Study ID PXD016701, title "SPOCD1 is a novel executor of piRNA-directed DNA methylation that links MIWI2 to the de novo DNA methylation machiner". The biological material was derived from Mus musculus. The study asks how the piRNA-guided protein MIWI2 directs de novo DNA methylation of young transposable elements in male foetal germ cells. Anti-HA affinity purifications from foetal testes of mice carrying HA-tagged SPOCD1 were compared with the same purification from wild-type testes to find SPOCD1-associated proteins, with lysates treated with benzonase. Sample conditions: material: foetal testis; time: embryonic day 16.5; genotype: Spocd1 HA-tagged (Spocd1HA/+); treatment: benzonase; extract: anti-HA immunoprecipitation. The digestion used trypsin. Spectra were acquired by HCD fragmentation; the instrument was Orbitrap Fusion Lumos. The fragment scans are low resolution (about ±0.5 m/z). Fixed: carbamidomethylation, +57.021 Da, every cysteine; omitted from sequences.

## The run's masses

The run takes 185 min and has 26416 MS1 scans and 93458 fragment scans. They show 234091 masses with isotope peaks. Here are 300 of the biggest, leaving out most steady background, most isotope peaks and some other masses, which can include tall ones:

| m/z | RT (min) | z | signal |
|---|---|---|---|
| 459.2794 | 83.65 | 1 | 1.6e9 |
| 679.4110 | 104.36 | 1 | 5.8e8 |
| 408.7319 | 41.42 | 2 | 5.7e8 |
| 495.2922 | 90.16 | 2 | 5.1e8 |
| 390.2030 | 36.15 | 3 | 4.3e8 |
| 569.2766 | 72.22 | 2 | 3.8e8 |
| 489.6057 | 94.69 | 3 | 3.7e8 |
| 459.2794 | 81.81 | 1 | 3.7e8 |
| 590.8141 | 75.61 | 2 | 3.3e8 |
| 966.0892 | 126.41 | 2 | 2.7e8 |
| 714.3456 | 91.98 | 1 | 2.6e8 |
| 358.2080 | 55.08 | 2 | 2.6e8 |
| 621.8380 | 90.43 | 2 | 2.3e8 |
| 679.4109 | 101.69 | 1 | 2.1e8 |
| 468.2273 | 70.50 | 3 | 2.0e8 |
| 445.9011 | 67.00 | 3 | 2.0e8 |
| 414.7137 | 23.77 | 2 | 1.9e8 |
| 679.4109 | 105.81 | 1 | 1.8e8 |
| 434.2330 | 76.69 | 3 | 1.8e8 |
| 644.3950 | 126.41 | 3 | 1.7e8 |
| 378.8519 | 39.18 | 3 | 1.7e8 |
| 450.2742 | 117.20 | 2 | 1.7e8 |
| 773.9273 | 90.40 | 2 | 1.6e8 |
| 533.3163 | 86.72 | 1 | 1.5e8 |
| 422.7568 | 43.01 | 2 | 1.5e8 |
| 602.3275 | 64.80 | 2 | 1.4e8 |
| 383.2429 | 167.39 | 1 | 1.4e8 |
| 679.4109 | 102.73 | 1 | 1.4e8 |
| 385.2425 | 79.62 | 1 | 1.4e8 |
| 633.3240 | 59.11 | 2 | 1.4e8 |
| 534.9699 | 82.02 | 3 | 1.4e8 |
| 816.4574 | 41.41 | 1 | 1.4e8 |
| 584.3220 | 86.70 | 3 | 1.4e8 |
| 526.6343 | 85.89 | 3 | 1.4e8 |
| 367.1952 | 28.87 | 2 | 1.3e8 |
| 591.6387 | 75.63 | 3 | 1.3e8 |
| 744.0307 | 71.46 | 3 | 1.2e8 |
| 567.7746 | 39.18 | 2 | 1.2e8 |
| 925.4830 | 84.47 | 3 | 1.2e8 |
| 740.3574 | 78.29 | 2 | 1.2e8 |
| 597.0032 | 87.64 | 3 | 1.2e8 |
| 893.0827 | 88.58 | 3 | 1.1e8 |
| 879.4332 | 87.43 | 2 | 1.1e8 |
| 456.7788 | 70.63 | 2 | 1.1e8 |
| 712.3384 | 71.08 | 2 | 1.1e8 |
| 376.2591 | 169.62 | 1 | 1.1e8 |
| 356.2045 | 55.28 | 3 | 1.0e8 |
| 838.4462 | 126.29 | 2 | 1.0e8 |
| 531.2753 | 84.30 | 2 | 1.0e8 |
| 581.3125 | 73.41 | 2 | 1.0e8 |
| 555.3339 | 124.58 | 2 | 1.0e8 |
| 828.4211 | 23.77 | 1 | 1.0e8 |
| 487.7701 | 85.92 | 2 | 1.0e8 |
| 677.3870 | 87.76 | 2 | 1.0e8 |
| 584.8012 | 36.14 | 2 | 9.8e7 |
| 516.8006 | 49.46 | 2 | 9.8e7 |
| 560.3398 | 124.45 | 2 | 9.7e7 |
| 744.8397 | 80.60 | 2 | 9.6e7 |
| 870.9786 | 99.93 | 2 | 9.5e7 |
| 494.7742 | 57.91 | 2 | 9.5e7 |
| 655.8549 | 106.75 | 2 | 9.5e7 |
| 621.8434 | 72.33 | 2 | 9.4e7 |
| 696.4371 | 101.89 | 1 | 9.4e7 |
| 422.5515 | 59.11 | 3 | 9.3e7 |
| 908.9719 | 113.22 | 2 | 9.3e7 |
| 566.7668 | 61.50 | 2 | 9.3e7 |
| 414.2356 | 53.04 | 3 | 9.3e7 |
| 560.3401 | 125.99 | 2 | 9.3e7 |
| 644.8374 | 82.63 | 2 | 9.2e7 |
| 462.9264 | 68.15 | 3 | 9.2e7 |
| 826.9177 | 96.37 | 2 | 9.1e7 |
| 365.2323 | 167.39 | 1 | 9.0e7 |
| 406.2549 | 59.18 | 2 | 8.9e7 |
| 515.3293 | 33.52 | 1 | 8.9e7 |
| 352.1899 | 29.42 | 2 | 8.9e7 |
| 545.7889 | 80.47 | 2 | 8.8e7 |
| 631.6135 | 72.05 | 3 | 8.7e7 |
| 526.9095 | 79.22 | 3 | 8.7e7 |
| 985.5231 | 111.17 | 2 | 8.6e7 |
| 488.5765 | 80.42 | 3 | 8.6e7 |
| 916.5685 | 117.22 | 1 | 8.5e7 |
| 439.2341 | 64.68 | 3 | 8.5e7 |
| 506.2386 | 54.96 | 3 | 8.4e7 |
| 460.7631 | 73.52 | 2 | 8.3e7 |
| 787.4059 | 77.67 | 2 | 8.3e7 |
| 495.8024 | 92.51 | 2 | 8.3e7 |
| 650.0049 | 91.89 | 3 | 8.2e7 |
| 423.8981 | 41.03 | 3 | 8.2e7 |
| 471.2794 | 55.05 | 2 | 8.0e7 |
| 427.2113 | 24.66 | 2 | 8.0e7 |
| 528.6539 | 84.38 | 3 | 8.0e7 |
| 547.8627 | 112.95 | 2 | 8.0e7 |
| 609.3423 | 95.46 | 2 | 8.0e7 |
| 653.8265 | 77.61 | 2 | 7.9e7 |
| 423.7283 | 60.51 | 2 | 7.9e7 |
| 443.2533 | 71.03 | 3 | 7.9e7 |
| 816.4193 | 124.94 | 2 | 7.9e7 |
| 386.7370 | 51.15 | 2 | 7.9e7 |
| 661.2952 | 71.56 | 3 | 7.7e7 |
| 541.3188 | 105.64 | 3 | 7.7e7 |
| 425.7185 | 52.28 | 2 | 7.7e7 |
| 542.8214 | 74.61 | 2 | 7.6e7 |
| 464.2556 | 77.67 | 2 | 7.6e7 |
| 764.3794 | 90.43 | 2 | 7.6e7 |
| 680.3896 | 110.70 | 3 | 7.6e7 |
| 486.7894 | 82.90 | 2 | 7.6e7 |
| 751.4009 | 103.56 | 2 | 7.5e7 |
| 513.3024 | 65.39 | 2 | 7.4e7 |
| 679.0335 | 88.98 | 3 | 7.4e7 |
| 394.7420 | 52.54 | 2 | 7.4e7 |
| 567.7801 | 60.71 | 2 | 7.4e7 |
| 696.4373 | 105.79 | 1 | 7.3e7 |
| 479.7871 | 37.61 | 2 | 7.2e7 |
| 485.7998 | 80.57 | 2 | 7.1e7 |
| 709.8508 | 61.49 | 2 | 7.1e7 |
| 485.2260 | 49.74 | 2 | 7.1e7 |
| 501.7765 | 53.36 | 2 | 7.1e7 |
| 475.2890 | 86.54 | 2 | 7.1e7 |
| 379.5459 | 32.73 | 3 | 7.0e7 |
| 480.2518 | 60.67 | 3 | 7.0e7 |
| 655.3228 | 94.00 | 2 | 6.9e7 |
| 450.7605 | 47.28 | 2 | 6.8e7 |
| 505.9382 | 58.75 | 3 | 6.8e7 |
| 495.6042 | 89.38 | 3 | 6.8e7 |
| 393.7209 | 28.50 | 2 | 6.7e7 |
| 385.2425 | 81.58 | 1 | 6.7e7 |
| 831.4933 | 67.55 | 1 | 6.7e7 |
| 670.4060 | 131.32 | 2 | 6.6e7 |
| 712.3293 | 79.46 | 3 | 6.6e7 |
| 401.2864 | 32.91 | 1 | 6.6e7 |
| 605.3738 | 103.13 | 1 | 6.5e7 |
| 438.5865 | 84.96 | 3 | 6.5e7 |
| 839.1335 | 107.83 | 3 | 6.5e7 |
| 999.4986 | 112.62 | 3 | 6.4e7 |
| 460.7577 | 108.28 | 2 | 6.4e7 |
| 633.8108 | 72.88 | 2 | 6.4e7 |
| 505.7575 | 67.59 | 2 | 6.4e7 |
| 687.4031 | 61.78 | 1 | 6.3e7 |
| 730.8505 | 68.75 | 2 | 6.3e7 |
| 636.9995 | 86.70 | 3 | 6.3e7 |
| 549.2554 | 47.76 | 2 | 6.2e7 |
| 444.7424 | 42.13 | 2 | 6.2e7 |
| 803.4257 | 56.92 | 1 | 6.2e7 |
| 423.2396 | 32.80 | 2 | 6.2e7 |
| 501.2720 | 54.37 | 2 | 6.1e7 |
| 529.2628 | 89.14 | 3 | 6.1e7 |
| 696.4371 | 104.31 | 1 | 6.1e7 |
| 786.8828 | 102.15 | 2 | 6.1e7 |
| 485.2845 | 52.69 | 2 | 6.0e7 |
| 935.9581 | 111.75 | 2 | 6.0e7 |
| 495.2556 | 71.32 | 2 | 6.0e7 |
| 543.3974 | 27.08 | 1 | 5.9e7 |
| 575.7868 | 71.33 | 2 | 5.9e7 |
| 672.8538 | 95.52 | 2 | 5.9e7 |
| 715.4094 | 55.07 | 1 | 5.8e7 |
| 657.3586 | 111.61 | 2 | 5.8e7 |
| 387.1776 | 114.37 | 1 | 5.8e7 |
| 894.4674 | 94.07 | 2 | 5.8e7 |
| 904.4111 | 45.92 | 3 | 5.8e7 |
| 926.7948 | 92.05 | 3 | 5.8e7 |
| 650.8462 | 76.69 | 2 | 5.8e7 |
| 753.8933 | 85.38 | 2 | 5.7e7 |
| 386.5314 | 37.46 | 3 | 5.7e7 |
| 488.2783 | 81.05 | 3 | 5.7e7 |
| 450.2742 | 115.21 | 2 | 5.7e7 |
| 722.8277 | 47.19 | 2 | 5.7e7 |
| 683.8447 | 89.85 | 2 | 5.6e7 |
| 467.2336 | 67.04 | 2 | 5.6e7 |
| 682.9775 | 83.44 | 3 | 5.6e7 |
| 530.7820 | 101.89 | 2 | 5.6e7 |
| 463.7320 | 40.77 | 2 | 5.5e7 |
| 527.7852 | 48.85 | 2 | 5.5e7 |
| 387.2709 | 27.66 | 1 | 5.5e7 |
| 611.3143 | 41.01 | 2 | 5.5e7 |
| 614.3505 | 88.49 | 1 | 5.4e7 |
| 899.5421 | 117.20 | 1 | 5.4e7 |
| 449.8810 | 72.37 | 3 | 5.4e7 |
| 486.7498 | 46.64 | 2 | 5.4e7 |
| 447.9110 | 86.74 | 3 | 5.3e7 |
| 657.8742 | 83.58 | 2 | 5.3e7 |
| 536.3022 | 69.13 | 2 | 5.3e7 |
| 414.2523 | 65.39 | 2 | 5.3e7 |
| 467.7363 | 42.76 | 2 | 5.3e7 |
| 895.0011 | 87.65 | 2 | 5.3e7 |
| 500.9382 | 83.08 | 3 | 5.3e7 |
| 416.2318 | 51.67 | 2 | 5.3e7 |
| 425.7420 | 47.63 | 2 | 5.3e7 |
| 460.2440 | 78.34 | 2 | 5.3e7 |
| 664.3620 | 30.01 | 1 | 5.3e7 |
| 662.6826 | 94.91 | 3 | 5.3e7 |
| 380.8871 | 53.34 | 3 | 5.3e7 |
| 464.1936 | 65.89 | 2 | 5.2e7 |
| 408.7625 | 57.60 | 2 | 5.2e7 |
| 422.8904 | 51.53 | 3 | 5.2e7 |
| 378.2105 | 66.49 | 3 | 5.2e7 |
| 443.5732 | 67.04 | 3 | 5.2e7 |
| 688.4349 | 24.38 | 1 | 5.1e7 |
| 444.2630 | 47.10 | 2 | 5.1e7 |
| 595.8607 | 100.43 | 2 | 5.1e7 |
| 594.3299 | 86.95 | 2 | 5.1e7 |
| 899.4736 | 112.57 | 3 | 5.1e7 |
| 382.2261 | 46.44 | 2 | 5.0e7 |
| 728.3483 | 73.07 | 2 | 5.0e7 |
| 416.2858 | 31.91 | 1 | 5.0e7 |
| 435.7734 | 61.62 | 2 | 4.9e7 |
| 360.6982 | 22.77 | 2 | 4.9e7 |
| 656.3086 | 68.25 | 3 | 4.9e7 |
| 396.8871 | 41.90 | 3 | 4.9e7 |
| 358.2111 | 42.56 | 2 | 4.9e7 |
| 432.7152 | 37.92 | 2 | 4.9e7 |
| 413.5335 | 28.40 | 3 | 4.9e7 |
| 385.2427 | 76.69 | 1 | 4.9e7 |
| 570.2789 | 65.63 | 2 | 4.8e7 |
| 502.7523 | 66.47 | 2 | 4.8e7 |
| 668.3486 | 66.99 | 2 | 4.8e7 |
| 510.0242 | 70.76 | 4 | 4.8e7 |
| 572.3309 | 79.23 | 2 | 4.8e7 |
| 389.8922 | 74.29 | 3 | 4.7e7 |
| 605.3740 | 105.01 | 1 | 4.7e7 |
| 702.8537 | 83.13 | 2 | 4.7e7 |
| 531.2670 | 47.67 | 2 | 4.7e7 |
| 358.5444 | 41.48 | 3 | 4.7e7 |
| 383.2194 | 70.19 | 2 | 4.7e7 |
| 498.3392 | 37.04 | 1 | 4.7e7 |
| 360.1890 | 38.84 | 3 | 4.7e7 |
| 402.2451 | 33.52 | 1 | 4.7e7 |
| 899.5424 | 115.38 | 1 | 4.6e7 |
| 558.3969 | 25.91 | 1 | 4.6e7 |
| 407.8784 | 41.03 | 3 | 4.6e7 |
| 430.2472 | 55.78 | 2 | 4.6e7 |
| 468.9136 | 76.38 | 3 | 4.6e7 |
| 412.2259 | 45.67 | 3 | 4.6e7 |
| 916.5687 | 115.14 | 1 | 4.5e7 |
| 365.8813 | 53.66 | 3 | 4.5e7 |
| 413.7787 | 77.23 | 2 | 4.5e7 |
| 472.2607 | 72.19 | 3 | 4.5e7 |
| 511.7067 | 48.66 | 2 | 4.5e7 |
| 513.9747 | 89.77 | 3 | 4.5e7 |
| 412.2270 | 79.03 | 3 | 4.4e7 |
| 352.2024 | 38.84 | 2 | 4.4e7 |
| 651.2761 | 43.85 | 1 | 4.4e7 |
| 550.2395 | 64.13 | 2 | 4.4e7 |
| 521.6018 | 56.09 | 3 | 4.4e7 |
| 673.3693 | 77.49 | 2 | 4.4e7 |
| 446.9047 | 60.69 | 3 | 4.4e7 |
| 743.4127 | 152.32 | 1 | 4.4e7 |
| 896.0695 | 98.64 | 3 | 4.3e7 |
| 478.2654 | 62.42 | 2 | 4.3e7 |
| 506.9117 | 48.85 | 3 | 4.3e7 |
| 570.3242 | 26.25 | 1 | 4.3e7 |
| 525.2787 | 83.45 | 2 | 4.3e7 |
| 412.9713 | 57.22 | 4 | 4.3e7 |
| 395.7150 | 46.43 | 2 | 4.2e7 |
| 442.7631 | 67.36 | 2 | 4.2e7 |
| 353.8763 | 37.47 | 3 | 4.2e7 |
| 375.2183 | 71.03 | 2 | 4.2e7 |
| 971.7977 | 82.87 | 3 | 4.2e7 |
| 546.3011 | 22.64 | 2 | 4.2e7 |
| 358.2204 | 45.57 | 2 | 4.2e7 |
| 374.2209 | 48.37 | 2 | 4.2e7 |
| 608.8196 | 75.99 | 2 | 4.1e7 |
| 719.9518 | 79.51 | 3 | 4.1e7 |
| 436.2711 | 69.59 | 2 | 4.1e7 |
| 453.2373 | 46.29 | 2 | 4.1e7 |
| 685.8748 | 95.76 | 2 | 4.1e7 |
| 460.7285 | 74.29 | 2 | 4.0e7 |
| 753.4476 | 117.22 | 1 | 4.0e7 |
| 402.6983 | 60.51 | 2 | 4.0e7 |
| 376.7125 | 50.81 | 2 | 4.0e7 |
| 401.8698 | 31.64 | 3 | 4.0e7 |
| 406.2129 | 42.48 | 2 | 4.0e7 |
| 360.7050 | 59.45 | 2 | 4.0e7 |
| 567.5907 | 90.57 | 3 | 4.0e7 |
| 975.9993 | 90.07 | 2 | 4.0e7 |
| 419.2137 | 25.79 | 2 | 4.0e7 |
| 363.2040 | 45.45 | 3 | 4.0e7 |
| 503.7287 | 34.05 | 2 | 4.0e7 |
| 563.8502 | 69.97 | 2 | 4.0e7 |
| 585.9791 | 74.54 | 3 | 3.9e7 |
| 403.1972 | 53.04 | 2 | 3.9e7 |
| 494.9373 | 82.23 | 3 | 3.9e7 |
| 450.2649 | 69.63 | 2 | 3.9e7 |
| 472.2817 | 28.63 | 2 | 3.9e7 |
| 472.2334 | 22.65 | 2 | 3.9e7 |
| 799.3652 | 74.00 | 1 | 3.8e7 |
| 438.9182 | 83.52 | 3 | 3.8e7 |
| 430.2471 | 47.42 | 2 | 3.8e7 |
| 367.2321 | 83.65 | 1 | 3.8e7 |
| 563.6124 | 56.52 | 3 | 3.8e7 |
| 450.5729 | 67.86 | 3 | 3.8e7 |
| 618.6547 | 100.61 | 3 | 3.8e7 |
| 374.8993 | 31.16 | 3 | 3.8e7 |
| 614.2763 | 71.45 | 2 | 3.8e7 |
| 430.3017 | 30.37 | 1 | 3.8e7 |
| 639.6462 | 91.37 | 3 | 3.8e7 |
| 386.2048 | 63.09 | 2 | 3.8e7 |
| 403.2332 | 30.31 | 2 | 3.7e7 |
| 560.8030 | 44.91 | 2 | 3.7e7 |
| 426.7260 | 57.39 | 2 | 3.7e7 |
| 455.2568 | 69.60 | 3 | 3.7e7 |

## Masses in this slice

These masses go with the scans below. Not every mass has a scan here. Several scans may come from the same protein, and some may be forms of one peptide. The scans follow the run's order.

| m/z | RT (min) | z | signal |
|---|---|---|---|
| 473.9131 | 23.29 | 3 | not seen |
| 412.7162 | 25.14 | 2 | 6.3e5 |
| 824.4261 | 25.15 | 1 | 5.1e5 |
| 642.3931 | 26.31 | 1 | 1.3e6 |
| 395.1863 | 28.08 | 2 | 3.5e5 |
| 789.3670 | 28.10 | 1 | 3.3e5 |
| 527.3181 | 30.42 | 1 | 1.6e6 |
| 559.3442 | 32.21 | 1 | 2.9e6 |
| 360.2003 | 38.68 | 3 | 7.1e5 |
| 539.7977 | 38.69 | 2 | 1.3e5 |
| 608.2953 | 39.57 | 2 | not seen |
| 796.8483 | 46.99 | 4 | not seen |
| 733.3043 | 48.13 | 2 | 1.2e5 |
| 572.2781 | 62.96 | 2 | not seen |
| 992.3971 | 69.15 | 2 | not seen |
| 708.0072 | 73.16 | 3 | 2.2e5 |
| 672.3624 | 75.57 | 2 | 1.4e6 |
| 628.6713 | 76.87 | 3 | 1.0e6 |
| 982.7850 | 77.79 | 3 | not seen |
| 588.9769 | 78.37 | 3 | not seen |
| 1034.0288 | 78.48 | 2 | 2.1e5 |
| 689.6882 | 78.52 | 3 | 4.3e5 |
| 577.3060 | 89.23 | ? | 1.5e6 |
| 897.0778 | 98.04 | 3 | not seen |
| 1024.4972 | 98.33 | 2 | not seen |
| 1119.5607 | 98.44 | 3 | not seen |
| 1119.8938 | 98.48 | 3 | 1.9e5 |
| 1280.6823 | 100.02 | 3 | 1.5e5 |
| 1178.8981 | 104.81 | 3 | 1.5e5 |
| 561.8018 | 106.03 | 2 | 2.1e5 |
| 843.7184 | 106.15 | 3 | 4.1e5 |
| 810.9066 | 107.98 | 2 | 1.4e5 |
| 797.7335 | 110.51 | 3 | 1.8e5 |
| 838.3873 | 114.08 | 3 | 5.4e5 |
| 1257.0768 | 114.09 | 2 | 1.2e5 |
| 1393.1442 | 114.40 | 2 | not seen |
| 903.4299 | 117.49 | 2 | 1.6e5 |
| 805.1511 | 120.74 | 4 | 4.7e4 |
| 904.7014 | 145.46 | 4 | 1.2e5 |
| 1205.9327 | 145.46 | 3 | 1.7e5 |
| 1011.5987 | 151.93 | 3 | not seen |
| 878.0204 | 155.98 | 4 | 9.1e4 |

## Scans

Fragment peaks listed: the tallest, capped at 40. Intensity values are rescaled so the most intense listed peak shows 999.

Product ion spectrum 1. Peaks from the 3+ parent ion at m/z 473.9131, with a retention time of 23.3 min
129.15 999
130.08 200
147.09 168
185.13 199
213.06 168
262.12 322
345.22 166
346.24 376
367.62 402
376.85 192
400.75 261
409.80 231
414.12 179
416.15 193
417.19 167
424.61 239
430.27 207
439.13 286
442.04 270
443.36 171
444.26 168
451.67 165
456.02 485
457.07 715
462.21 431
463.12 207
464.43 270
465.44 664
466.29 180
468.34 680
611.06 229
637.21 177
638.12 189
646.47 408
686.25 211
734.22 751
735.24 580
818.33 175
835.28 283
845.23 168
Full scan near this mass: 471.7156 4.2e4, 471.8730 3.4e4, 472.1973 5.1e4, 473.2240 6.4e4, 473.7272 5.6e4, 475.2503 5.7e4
Possible peptides:
1. KAKEDSGNKPMSK, 99%
Fragment assignments: y1-H2O 129.15; y1 147.09; y8 2+ 424.61; b4 457.07; y4 462.21; y11 2+ 611.06; b12 2+ or y12-H2O 2+ 637.21; y12 2+ 646.47

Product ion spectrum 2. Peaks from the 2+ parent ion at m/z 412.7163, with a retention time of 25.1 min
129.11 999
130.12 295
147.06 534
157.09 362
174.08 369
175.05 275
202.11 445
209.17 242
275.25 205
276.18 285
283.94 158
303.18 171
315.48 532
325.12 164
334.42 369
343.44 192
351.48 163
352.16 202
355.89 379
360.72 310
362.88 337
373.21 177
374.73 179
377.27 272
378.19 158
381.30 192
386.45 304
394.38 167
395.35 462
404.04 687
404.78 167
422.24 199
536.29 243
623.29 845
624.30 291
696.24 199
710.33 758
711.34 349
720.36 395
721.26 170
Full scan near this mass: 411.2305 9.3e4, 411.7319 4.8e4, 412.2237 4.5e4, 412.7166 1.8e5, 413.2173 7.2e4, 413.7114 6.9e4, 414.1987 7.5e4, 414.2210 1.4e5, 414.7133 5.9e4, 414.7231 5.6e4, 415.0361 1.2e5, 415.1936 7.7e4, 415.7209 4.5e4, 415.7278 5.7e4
Possible peptides:
1. NSSNFKK, 99%
Fragment assignments: y1-H2O 129.11; y1 147.06; a2 174.08; b2 202.11; y2 275.25; y6 2+ 355.89; precursor-H2O 2+ 404.04; y3 422.24; y4 536.29; y5 623.29; y5 M+1 624.30; y6 710.33; y6 M+1 711.34

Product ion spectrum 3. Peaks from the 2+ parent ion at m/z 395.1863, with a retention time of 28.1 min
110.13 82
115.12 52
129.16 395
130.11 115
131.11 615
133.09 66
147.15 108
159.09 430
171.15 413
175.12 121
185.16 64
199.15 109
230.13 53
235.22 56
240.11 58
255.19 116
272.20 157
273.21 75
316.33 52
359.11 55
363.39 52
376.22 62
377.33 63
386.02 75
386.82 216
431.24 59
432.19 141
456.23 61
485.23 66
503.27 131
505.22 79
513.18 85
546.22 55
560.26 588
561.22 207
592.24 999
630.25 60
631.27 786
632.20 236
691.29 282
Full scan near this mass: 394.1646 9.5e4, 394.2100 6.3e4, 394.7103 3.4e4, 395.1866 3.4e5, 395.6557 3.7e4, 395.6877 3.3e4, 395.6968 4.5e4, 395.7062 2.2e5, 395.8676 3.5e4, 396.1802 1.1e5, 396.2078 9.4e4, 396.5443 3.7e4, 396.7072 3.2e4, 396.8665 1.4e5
Possible peptides:
1. SAAGACPR, 99%
Fragment assignments: a2 131.11; b2 159.09; y1 175.12; b3 230.13; y2-NH3 255.19; y2 272.20; y6 2+ 316.33; y3 432.19; y4-H2O 485.23; y4 503.27; y5 560.26; y5 M+1 561.22; y6 631.27; y6 M+1 632.20

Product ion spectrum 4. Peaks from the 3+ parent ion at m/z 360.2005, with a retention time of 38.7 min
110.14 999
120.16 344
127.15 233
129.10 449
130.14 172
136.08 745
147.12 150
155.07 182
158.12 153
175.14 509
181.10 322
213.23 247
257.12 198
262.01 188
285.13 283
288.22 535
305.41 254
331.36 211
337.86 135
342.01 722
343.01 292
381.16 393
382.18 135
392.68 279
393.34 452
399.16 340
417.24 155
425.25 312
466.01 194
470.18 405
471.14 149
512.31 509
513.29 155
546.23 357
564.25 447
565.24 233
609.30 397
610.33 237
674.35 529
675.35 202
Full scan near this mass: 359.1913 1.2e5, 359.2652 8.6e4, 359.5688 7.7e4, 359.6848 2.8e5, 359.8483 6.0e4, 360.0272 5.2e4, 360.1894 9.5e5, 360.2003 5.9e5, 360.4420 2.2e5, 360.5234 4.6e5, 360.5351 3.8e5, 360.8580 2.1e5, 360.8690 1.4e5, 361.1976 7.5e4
Possible peptides:
1. IYQKEELR, 99%
Fragment assignments: imm. Y 136.08; y1-NH3 158.12; y1 175.14; y2 288.22; y5 2+ 337.86; y3 417.24; y4 546.23; y5 674.35; y5 M+1 675.35

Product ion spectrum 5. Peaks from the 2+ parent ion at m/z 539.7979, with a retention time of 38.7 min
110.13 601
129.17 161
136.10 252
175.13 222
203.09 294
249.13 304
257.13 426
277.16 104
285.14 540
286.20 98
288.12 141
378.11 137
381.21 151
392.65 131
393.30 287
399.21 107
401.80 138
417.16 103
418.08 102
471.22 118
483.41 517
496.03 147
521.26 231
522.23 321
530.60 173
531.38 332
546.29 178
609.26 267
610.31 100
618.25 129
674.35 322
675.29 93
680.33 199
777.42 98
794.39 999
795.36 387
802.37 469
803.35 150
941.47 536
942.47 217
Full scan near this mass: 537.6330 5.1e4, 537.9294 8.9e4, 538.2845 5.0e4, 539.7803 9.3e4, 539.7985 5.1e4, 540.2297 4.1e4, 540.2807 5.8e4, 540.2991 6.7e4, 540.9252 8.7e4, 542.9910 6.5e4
Same neutral mass as scan 4, at another charge and at about the same time. Recurring here: scan 4's y1, y2, y3, y4 and y5.
Possible peptides:
1. IYQKEELR, 99%
Fragment assignments: imm. Y 136.10; y1 175.13; a2 249.13; b2 277.16; y2 288.12; y3-H2O 399.21; y6 2+ 401.80; y3 417.16; y7 2+ 483.41; precursor-H2O 2+ 530.60; y4 546.29; y5 674.35; y5 M+1 675.29; y6 802.37; y6 M+1 803.35

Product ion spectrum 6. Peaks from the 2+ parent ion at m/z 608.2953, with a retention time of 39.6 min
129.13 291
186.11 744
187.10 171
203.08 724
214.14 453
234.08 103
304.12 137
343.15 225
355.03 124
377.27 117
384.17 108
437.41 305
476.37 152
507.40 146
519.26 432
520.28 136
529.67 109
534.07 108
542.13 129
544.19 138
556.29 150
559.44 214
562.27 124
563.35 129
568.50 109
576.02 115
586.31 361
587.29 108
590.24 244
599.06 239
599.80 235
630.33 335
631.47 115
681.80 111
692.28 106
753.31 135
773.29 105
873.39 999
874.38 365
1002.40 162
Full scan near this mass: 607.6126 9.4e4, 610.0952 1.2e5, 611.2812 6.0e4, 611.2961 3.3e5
Possible peptides:
1. NVEPEQPSTSK, 80%
Fragment assignments: y1-H2O 129.13; a2 186.11; b2 214.14; y2 234.08; b3 343.15; y8 2+ 437.41; y5 519.26; y5 M+1 520.28; y6-NH3 630.33; y6-NH3 M+1 631.47; y8 873.39; y8 M+1 874.38; y9 1002.40

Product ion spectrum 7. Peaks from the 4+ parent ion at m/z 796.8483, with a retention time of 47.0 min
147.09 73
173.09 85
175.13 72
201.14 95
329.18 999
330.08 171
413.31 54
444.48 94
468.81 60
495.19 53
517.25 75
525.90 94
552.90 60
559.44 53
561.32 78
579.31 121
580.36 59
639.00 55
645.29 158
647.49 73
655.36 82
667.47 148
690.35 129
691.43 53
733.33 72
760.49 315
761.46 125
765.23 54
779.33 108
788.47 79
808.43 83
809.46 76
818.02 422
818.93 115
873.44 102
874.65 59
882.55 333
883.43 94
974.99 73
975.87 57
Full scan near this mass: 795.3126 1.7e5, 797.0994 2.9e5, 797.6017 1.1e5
Possible peptides:
1. LSLQHTQQNADGQEDGESERNSDGSGDPGR, 99%
Fragment assignments: a2 173.09; y1 175.13; b2 201.14; y3 329.18; b8 2+ 468.81; b9 2+ 525.90; y11 2+ 559.44; b5 579.31; b5 M+1 580.36; y7 645.29; b12 2+ 647.49; y13 2+ 667.47; y15 2+ 760.49; b7 808.43; y16 2+ 818.02; y17-H2O 2+ 873.44; y17 2+ 882.55; y19 2+ 974.99

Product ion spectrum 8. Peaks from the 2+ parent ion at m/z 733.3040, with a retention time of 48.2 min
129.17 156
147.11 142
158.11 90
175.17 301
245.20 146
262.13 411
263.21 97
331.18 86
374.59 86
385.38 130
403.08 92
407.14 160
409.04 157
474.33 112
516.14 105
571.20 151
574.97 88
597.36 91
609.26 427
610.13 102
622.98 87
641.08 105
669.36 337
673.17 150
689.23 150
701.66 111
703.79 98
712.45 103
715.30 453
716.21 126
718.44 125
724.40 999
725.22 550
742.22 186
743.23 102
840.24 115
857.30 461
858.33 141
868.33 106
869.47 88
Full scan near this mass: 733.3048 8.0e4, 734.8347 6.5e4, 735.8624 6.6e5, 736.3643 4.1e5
Possible peptides:
1. RGYSYDDSMESR, 90%
Fragment assignments: a1 129.17; y1-NH3 158.11; y1 175.17; y2-NH3 245.20; y2 262.13; y5 609.26; y5 M+1 610.13; b6 742.22; b6 M+1 743.23; b7-NH3 840.24; b7 857.30; b7 M+1 858.33

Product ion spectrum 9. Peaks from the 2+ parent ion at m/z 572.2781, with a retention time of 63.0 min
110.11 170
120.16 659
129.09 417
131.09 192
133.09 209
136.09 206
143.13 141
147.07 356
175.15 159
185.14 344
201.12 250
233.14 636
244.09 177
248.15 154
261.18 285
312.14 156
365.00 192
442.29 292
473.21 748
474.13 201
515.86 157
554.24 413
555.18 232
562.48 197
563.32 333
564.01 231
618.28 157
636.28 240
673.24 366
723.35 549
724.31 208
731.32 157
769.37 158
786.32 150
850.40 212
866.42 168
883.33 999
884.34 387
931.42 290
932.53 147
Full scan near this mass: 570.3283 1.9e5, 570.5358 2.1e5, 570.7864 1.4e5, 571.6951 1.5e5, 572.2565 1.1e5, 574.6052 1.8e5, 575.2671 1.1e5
Possible peptides:
1. LFCSYPQTK, 99%
Fragment assignments: imm. F 120.16; y1-H2O 129.09; imm. Y 136.09; y1 147.07; a2 233.14; b2-NH3 244.09; y2 248.15; b2 261.18; y7 2+ 442.29; y4 473.21; y4 M+1 474.13; y8 2+ 515.86; precursor-H2O 2+ 563.32; y5-H2O 618.28; y5 636.28; y6 723.35; y6 M+1 724.31; y7-NH3 866.42; y7 883.33; y7 M+1 884.34

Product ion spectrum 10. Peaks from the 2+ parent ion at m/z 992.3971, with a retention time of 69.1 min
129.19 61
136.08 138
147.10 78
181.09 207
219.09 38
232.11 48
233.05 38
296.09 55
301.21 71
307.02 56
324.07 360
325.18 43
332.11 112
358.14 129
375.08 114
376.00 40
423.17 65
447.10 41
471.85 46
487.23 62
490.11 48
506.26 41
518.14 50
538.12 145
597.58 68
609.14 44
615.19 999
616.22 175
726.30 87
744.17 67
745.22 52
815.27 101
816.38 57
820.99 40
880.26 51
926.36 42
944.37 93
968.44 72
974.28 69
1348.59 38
Possible peptides:
1. YCVDVNECEAEPCGPGK, 99%
Fragment assignments: y1-H2O 129.19; y1 147.10; a2 296.09; y3 301.21; b2-NH3 307.02; b2 324.07; y4 358.14; b3 423.17; y5 518.14; b4 538.12; a5 609.14; y6 615.19; y6 M+1 616.22; y7-H2O 726.30; y7 744.17; y8 815.27; y8 M+1 816.38; b7 880.26; y9-H2O 926.36; y9 944.37

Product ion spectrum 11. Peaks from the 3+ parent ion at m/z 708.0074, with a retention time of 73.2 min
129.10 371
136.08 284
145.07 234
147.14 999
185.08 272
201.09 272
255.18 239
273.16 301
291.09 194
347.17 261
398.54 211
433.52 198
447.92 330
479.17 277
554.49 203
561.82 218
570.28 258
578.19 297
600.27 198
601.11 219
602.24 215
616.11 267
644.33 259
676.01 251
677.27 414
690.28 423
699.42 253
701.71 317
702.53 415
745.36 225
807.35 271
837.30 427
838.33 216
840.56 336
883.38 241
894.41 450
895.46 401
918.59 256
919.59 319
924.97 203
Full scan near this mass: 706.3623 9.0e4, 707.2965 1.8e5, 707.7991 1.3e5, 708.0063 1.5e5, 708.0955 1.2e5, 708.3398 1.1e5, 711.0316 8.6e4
Possible peptides:
1. ADVQRPQVVEYCVVCGDK, 99%
Fragment assignments: y1-H2O 129.10; imm. Y 136.08; y1 147.14; b8 2+ 447.92; y4 479.17; b10 2+ 561.82; b5 570.28; y5 578.19; y6 677.27; y7 837.30; y7 M+1 838.33; b8 894.41

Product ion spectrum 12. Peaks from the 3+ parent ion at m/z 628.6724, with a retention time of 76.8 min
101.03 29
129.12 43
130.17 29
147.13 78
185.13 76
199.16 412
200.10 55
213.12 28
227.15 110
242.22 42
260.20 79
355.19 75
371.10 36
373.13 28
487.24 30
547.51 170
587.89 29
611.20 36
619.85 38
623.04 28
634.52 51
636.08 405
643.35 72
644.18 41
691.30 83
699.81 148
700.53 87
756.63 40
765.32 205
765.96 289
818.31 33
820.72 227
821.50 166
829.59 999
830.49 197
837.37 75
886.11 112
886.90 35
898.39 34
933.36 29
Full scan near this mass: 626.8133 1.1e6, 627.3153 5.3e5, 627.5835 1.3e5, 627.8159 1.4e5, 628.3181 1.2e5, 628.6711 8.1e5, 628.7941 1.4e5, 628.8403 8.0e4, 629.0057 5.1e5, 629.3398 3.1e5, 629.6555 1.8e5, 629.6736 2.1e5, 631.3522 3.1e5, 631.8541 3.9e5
Possible peptides:
1. LIQMQPNRDATENLIK, 99%
Fragment assignments: y1-H2O 129.12; y1 147.13; a2 199.16; b2 227.15; y2-H2O 242.22; y2 260.20; b3 355.19; y3 373.13; y4 487.24; y14-H2O 3+ 547.51; y11 2+ 636.08; y12 2+ or b12 2+ 699.81; y13 2+ 765.32; y14-H2O 2+ or y14-NH3 2+ 820.72; y14 2+ 829.59; y15 2+ 886.11

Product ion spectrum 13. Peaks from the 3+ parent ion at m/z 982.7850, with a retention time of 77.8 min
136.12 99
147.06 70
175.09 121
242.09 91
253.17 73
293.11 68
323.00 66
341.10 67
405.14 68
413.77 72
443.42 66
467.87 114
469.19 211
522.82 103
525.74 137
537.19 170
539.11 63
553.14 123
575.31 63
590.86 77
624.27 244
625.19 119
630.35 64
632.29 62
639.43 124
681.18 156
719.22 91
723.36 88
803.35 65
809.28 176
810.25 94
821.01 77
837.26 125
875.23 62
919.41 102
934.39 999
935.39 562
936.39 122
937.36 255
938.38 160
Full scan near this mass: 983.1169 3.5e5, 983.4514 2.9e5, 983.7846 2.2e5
Possible peptides:
1. DHANDQQQIQVYENGGSQPNVSSQFR, 99%
Fragment assignments: imm. Y 136.12; y1 175.09; b2 253.17; b6 2+ 341.10; b7 2+ 405.14; y8 2+ 467.87; b8 2+ 469.19; b9 2+ 525.74; y4 537.19; b5 553.14; y10 2+ 575.31; y5 624.27; y5 M+1 625.19; y12 2+ 632.29; b11 2+ 639.43; b6 681.18; y6 723.36; b7 809.28; b7 M+1 810.25; y7 837.26; b8-H2O 919.41; y8 934.39; y8 M+1 935.39; b8 937.36; b8 M+1 938.38

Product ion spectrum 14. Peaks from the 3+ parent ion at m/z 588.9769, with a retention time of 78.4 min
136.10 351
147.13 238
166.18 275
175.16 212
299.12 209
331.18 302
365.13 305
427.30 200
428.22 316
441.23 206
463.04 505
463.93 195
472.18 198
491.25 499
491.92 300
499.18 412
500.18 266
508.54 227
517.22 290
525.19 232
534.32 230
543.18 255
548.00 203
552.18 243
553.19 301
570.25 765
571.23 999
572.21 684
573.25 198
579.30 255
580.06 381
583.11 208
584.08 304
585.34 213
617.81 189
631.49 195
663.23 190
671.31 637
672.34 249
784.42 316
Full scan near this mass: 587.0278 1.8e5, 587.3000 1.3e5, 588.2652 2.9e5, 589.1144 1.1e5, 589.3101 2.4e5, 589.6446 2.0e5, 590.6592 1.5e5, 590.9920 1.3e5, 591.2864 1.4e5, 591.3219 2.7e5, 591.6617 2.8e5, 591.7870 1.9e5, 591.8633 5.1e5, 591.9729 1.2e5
Possible peptides:
1. FHRPVSEQIVSFYR, 90%
Fragment assignments: imm. Y 136.10; y1 175.16; b7 2+ 427.30; b3 441.23; b8 2+ 491.25; b9 2+ 548.00; precursor-H2O 3+ 583.11; y11 2+ 663.23; y5 671.31; y5 M+1 672.34; y6 784.42

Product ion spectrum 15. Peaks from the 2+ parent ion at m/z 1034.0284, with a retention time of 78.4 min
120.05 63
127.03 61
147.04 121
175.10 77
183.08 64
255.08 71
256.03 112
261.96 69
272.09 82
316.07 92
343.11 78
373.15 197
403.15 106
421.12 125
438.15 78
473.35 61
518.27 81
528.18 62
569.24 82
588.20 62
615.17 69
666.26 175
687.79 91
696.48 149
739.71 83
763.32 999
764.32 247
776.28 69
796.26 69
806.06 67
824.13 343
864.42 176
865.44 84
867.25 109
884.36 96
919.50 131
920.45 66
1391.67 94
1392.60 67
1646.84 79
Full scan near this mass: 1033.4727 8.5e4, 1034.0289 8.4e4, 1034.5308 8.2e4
Possible peptides:
1. FSVSPASPSSQQTPPPVTPR, 99%
Fragment assignments: y1 175.10; y2-NH3 255.08; y2 272.09; b3-H2O 316.07; y3 373.15; b4-H2O 403.15; b4 421.12; b5 518.27; y5 569.24; y6 666.26; y13-H2O 2+ or y13-NH3 2+ 687.79; y13 2+ 696.48; y14 2+ 739.71; y7 763.32; y7 M+1 764.32; y16 2+ 824.13; y8 864.42; y8 M+1 865.44; y17 2+ 867.25; y13 1391.67; y13 M+1 1392.60; y16 1646.84

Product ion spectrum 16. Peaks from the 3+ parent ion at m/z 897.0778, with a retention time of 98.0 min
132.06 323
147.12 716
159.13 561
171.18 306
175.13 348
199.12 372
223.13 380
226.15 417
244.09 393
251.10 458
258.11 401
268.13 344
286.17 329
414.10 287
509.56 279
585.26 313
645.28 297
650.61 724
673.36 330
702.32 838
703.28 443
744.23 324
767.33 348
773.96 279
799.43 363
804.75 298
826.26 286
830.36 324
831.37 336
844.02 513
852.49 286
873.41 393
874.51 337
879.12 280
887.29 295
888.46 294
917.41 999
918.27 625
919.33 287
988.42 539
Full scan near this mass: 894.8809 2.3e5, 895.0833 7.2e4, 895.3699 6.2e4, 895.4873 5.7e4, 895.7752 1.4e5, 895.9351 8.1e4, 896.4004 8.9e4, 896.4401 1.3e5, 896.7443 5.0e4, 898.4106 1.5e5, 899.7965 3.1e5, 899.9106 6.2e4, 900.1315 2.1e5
Possible peptides:
1. NCEEESPKAPLCVWASQGPEIMR selected as M+1, 90%
Fragment assignments: imm. W 159.13; y1 175.13; y5 645.28; y6 702.32; y6 M+1 703.28; y13 2+ 773.96; y7 830.36; y8 917.41; y8 M+1 918.27; y9 988.42

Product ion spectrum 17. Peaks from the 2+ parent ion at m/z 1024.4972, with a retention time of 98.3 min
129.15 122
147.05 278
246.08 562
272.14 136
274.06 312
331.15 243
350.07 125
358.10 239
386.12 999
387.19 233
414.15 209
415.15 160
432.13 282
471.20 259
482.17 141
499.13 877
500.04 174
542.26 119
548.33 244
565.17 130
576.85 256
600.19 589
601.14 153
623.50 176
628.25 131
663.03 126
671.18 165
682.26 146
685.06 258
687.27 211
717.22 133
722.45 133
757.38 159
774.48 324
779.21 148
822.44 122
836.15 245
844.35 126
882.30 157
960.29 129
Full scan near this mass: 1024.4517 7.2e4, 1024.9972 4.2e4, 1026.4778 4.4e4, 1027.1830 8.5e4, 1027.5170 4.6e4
Possible peptides:
1. CLGTLGTVDEDLSSPENLK, 90%
Fragment assignments: y1 147.05; a2 246.08; b2 274.06; b3 331.15; b4-H2O 414.15; b4 432.13; y5 600.19; y5 M+1 601.14; y6 687.27; y7-NH3 757.38; y7 774.48

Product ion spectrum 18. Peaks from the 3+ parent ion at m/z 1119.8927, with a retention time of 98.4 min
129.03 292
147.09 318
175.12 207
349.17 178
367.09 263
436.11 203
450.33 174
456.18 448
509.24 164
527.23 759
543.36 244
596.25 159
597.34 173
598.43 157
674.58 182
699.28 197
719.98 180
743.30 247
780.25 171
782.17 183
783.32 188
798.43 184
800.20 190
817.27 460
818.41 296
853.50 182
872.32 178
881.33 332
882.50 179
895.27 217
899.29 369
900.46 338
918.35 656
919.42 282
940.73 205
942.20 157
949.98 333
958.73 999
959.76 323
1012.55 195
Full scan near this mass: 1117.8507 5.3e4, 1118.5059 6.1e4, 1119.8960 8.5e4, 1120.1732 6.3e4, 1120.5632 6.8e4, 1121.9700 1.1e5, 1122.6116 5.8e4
Possible peptides:
1. TPSGEVQTVLVQDSPPATAATTSTVTCNSPALR selected as M+1, 90%
Fragment assignments: y1 175.12; b9 2+ 450.33; y4 456.18; y9 2+ 509.24; y5 543.36; b7 699.28; b8-H2O 782.17; b8-NH3 783.32; b8 800.20; y7 817.27; b9-H2O 881.33; b9-H2O M+1 882.50; b9 899.29; y8 918.35; y8 M+1 919.42; y19 2+ 958.73; b10 1012.55

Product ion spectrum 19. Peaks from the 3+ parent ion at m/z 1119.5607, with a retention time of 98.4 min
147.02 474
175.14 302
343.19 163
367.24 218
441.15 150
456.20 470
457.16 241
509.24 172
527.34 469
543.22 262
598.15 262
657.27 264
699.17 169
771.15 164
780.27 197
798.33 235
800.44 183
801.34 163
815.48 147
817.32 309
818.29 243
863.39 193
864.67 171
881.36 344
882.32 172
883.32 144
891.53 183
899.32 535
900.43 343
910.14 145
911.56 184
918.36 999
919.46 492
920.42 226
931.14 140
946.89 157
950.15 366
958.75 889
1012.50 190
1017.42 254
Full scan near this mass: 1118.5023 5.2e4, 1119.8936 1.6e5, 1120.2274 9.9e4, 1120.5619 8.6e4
Possible peptides:
1. TPSGEVQTVLVQDSPPATAATTSTVTCNSPALR, 90%
Fragment assignments: y1 175.14; b4 343.19; y4 456.20; y9 2+ 509.24; y5 543.22; y6 657.27; b7 699.17; b8 800.44; y7 817.32; b9-H2O 881.36; b9 899.32; b9 M+1 900.43; y18 2+ 910.14; y8 918.36; y8 M+1 919.46; b19-H2O 2+ 931.14; y19 2+ 958.75; b10 1012.50; y9 1017.42

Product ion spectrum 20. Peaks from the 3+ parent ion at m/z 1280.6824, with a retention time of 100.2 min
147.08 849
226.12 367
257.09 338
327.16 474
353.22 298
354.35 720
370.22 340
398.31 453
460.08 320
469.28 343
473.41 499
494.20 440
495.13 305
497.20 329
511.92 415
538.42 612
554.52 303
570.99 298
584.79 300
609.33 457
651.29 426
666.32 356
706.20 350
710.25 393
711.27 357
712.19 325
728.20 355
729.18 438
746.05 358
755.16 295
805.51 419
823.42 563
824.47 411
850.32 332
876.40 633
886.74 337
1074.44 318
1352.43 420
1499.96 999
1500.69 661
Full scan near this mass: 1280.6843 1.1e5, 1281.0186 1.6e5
Possible peptides:
1. VVQAASATLPTVPQKPSQNFQIQTTEPTPTQVYIR selected as M+1, 90%
Fragment assignments: b3 327.16; y9-NH3 3+ or y9-H2O 3+ 353.22; b4 398.31; b5 469.28; b8 728.20; b9-H2O 823.42; y7 876.40; y9 1074.44; y26 2+ 1499.96

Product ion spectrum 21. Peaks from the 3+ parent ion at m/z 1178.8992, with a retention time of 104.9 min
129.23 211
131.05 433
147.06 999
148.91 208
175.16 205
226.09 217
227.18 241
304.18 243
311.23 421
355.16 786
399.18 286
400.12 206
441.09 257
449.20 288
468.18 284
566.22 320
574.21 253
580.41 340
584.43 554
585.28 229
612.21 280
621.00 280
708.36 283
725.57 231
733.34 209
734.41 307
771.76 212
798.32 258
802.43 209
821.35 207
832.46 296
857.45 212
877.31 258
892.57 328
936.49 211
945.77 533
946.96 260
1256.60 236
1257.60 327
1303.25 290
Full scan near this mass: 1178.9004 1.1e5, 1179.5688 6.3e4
Possible peptides:
1. EAGASSVLSQGVDPQNTFYVLNPHSNLSSTEER selected as M+1, 85%
Fragment assignments: y1 175.16; y2 304.18; y5 2+ or b4-H2O 311.23; y6 2+ 355.16; y8 2+ 468.18; a7 574.21; y10 2+ 580.41; b7-H2O 584.43; b7-H2O M+1 585.28; y6 708.36; b9 802.43; y7 821.35; y11 1256.60

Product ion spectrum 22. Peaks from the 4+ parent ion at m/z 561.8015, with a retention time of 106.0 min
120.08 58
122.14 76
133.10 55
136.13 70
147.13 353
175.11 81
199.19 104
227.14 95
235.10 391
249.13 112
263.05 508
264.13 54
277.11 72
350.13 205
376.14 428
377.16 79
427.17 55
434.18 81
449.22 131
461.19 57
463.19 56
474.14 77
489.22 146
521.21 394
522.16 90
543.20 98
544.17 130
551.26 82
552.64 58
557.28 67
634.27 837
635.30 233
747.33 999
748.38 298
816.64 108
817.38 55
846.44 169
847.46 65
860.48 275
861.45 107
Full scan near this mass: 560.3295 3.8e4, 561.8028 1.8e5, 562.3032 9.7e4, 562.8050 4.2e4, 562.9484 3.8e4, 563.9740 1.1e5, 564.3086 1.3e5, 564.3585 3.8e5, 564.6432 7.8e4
Possible peptides: no reliable match

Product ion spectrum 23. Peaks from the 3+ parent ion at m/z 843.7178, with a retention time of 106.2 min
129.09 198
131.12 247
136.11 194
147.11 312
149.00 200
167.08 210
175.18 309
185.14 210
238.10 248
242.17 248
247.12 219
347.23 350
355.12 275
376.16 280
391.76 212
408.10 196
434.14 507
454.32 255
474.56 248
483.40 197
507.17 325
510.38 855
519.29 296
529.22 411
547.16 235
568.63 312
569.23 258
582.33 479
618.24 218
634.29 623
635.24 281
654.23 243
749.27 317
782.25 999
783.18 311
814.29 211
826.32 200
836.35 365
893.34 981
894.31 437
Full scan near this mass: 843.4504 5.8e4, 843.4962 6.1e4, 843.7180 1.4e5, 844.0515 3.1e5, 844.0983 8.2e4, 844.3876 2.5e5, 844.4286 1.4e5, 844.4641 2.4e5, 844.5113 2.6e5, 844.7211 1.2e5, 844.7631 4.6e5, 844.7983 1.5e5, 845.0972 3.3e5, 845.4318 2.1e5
Possible peptides:
1. VM(ox)EMFQPSAVVLQCGSDSLSGDR, 95%
Fragment assignments: y1 175.18; b2 247.12; y3 347.23; b3 376.16; b6 2+ 391.76; y4 434.14; b4 507.17; b9 2+ 519.29; y5 547.16; b11 2+ 618.24; y6 634.29; y6 M+1 635.24; b5 654.23; y7 749.27; b6 782.25; b6 M+1 783.18; y16 2+ 826.32; y8 836.35; y9 893.34; y9 M+1 894.31

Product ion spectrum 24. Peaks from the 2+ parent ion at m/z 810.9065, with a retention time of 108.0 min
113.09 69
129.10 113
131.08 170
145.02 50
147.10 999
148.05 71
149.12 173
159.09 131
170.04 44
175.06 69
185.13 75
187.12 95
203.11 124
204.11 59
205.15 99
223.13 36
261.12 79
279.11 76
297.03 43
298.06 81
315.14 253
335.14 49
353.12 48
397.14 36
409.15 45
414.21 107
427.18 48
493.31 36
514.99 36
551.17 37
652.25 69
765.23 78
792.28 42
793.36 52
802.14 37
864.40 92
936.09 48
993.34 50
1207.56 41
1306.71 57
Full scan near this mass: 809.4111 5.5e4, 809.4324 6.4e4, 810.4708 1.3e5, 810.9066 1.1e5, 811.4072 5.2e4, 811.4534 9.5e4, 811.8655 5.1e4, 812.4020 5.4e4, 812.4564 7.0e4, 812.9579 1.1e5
Possible peptides:
1. WQVLTEVLTCSER, 99%
Fragment assignments: y1 175.06; b2-H2O 297.03; b2-NH3 298.06; b2 315.14; b3-NH3 397.14; b3 414.21; y4 551.17; y5 652.25; y6 765.23; y7 864.40; y8 993.34; y10 1207.56; y11 1306.71

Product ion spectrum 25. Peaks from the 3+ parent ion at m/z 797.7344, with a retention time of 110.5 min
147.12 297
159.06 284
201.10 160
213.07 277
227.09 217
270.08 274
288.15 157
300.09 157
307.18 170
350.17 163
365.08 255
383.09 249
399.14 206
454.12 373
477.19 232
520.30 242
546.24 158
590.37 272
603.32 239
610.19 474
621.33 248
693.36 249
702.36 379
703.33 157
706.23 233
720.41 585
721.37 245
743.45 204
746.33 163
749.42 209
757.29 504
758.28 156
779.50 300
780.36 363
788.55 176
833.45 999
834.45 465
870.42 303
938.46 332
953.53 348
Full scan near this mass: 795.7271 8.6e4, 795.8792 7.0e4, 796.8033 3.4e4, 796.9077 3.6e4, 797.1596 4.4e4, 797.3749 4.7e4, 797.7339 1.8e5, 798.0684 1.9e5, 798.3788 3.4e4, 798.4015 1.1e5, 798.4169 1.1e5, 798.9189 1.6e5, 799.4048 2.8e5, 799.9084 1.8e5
Possible peptides:
1. HLVGLTVIPDSTAGCIFGVM(ox)CK, 99%
Fragment assignments: y1 147.12; y2 307.18; b3 350.17; y3 454.12; b5 520.30; b6-H2O 603.32; y5 610.19; b6 621.33; b7-H2O 702.36; b7-H2O M+1 703.33; b7 720.41; b7 M+1 721.37; y6 757.29; y6 M+1 758.28; y14 2+ 779.50; b8 833.45; b8 M+1 834.45; y7 870.42

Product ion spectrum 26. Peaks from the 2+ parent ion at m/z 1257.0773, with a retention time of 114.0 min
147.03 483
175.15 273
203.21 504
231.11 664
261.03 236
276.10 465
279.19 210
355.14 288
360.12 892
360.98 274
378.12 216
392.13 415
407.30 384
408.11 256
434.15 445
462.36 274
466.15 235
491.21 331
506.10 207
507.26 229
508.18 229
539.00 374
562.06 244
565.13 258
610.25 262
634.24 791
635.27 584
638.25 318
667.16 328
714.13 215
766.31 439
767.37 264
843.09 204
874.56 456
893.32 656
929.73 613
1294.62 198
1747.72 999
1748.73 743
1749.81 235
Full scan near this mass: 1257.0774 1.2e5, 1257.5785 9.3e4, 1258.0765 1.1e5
Relative to scan 23, the neutral mass is about 15.99 Da lighter. The peaks in common include scan 23's y1, y4, y6 and y9. Shifted by that mass: scan 23's b2 to 231.11, b3 to 360.12, b4 to 491.21, b5 to 638.25, b6 to 766.31.
Possible peptides:
1. VMEMFQPSAVVLQCGSDSLSGDR, 90%
Fragment assignments: y1 175.15; a2 203.21; b2 231.11; b3 360.12; b3 M+1 360.98; y4 434.15; b4 491.21; a5 610.25; y6 634.24; b5 638.25; b6 766.31; b6 M+1 767.37; y17 2+ 874.56; y9 893.32; y12 1294.62; y17 1747.72; y17 M+1 1748.73

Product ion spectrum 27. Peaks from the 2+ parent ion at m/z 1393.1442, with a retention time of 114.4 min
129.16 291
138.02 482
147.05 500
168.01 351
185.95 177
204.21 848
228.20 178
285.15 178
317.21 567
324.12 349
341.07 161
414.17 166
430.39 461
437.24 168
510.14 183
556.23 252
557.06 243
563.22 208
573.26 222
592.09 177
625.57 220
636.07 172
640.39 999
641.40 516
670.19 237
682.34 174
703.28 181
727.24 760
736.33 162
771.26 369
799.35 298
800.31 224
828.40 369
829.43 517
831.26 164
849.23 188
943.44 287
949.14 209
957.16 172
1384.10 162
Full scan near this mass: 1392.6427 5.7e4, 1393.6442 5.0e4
Possible peptides:
1. GTGSQCPTSQSESNSFWDTSPLLLGK selected as M+1, 90%
Fragment assignments: y1-H2O 129.16; y1 147.05; y2-H2O 185.95; y2 204.21; b4-H2O 285.15; y3 317.21; b5-NH3 414.17; y4 430.39; a6 563.22; b6-H2O 573.26; y6 640.39; y6 M+1 641.40; b7-H2O 670.19; y7 727.24; b8-H2O 771.26; y8 828.40; y9 943.44

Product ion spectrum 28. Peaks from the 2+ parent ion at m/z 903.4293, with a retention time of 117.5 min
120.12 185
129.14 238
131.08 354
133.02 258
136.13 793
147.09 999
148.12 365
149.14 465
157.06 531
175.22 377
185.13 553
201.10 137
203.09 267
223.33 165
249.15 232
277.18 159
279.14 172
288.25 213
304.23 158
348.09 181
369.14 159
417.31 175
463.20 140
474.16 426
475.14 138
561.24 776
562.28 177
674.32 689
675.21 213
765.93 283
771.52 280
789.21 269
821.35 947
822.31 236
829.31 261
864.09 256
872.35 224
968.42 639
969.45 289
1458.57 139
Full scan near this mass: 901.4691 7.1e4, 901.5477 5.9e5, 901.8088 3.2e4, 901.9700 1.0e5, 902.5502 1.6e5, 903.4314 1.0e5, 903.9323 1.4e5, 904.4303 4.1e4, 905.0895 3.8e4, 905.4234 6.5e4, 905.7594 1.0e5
Possible peptides:
1. ALYDSCQFFLSGLER, 99%
Fragment assignments: imm. F 120.12; imm. Y 136.13; a2 or y1-H2O 157.06; y1 175.22; b2 185.13; y2 304.23; b3 348.09; y3 417.31; b4 463.20; y4 474.16; y4 M+1 475.14; y5 561.24; y5 M+1 562.28; y6 674.32; y6 M+1 675.21; y7 821.35; y7 M+1 822.31; y8 968.42; y8 M+1 969.45; y12 1458.57

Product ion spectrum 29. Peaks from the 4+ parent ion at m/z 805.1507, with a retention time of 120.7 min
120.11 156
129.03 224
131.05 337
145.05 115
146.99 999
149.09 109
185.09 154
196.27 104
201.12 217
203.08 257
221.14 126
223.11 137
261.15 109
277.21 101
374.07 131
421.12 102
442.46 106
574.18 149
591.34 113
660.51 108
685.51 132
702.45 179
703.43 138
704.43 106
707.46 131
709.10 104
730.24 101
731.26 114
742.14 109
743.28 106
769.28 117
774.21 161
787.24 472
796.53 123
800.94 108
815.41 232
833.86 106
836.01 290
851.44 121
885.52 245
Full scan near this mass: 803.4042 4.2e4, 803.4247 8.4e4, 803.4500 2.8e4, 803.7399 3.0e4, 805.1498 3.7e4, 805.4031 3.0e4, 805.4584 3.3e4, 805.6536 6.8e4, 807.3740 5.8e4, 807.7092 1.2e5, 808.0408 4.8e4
Possible peptides:
1. VDDEDKQHFIPFQAVAGENDFLQTVINK, 90%
Fragment assignments: imm. F 120.11; y1-H2O 129.03; y2 2+ 131.05; y1 146.99; y2 261.15; y3 374.07; y5 or b5 574.18; y6 702.45; y14 2+ 774.21; y7 815.41; b14 2+ 836.01; b15 2+ 885.52

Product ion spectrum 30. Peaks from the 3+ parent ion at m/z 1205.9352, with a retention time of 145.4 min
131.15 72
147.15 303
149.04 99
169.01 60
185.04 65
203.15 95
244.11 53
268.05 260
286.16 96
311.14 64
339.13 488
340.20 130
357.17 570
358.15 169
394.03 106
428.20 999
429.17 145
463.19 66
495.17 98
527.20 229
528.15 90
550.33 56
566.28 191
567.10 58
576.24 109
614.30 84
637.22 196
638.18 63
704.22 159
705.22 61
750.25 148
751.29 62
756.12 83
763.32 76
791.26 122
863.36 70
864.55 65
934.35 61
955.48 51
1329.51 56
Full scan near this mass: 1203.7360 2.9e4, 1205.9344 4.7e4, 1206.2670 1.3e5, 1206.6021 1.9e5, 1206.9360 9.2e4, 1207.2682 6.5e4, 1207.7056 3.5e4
Possible peptides:
1. (ac)-AATAAVSPSDYLQPAAATTQDSQPSPLALLAATCSK, 90%
Fragment assignments: y1 147.15; b2 185.04; b3-H2O 268.05; b3 286.16; b4-H2O 339.13; b4 357.17; b4 M+1 358.15; y3 394.03; b5 428.20; b5 M+1 429.17; y4 495.17; b6 527.20; b6 M+1 528.15; y5 566.28; y5 M+1 567.10; b7 614.30; y6 637.22; y6 M+1 638.18; y7 750.25; y7 M+1 751.29; y8 863.36; y9 934.35

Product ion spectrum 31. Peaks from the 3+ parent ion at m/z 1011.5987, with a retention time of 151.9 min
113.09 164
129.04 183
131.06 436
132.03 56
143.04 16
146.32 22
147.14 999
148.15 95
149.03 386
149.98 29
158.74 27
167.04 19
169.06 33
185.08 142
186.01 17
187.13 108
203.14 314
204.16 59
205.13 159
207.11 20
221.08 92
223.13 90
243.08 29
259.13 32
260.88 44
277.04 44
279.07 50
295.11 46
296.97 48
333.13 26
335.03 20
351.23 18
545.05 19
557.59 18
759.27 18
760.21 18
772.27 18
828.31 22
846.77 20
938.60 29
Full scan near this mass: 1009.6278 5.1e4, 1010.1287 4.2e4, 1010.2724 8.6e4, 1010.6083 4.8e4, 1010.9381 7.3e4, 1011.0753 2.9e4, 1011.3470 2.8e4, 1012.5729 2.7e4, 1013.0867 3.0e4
Possible peptides: no reliable match

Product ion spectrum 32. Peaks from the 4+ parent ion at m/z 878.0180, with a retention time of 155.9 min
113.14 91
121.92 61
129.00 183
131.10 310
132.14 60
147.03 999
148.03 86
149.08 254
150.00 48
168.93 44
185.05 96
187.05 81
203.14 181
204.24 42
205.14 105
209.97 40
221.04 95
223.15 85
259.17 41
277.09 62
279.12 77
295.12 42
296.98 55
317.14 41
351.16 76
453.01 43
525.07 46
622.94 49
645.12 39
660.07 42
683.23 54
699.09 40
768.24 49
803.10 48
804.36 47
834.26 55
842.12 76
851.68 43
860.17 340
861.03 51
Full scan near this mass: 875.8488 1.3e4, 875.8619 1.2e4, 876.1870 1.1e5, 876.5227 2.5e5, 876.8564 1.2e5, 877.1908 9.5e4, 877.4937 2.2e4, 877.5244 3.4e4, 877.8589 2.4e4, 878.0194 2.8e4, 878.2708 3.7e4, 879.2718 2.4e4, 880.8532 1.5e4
Possible peptides: unknown

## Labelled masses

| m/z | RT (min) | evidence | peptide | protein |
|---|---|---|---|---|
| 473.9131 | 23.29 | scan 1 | KAKEDSGNKPMSK | Smndc1 |
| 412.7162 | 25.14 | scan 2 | NSSNFKK | Hdac1 |
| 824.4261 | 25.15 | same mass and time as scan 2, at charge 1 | NSSNFKK | Hdac1 |
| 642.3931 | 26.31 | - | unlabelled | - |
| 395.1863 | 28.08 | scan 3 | SAAGACPR | Aven |
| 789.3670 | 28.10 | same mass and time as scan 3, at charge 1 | SAAGACPR | Aven |
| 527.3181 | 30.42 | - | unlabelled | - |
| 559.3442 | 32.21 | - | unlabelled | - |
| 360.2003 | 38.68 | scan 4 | IYQKEELR | Tex10 |
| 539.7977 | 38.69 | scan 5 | IYQKEELR | Tex10 |
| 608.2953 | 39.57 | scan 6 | NVEPEQPSTSK (uncertain) | Aven, if the peptide is right |
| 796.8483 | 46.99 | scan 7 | LSLQHTQQNADGQEDGESERNSDGSGDPGR | Nos1ap |
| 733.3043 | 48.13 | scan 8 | RGYSYDDSMESR | Cwc22 |
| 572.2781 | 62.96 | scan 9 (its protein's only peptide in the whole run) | LFCSYPQTK | Hbz (or a close relative) (rests on one peptide) |
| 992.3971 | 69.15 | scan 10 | YCVDVNECEAEPCGPGK | Ltbp3 |
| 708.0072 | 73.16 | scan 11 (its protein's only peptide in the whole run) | ADVQRPQVVEYCVVCGDK | Nr2c2 (rests on one peptide) |
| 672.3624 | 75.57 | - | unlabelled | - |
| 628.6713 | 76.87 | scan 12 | LIQMQPNRDATENLIK | Tex10 |
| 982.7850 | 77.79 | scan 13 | DHANDQQQIQVYENGGSQPNVSSQFR | Tex10 |
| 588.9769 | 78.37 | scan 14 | FHRPVSEQIVSFYR | Dock1 |
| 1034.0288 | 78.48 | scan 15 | FSVSPASPSSQQTPPPVTPR | Dock1 |
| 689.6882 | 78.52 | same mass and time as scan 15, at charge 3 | FSVSPASPSSQQTPPPVTPR | Dock1 |
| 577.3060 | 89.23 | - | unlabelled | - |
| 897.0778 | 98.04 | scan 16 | NCEEESPKAPLCVWASQGPEIMR selected as M+1 | Espl1 |
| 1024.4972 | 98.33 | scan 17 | CLGTLGTVDEDLSSPENLK | Tex10 |
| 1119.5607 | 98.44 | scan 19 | TPSGEVQTVLVQDSPPATAATTSTVTCNSPALR | Sp2 |
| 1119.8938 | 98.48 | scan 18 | TPSGEVQTVLVQDSPPATAATTSTVTCNSPALR selected as M+1 | Sp2 |
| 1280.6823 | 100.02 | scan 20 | VVQAASATLPTVPQKPSQNFQIQTTEPTPTQVYIR selected as M+1 | Sp2 |
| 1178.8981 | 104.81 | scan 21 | EAGASSVLSQGVDPQNTFYVLNPHSNLSSTEER selected as M+1 | Espl1 |
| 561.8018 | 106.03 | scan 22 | unlabelled | - |
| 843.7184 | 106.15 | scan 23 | VM(ox)EMFQPSAVVLQCGSDSLSGDR | Hdac1 |
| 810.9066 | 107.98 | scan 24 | WQVLTEVLTCSER | Espl1 |
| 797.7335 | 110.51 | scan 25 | HLVGLTVIPDSTAGCIFGVM(ox)CK | Tex10 |
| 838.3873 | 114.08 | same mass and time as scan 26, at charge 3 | VMEMFQPSAVVLQCGSDSLSGDR | Hdac1 |
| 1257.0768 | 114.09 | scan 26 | VMEMFQPSAVVLQCGSDSLSGDR | Hdac1 |
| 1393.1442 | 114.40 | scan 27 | GTGSQCPTSQSESNSFWDTSPLLLGK selected as M+1 | Ltbp3 |
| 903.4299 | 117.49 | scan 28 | ALYDSCQFFLSGLER | Espl1 |
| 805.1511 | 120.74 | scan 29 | VDDEDKQHFIPFQAVAGENDFLQTVINK | Dock1 |
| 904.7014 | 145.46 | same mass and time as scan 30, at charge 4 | (ac)-AATAAVSPSDYLQPAAATTQDSQPSPLALLAATCSK | Sp2 |
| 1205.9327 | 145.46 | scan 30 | (ac)-AATAAVSPSDYLQPAAATTQDSQPSPLALLAATCSK | Sp2 |
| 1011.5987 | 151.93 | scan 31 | unlabelled | - |
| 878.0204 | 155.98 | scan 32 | unlabelled | - |

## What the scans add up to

- Scans 2, 23 and 26: 2 peptides of Histone deacetylase 1 (Hdac1, O09106). These scans cover residues 248-270 and 433-439 of its 482 residues.
- Scans 4, 5, 12, 13, 17 and 25: 5 peptides of Testis-expressed protein 10 (Tex10, Q3URQ0). These scans cover residues 271-296, 299-317, 488-503, 529-536 and 759-780 of its 928 residues.
- Scans 10 and 27: 2 peptides of Latent-transforming growth factor beta-binding protein 3 (Ltbp3, Q61810). These scans cover residues 610-626 and 1131-1156 of its 1253 residues.
- Scans 14, 15 and 29: 3 peptides of Dedicator of cytokinesis protein 1 (Dock1, Q8BUR4). These scans cover residues 340-367, 1417-1430 and 1755-1774 of its 1865 residues.
- Scans 16, 21, 24 and 28: 4 peptides of Separin (Espl1, P60330). These scans cover residues 335-349, 976-988, 1460-1482 and 1928-1960 of its 2118 residues.
- Scans 18, 19, 20 and 30: 3 peptides of Transcription factor Sp2 (Sp2, Q9D2H6). These scans cover residues 9-44 and 322-389 of its 612 residues.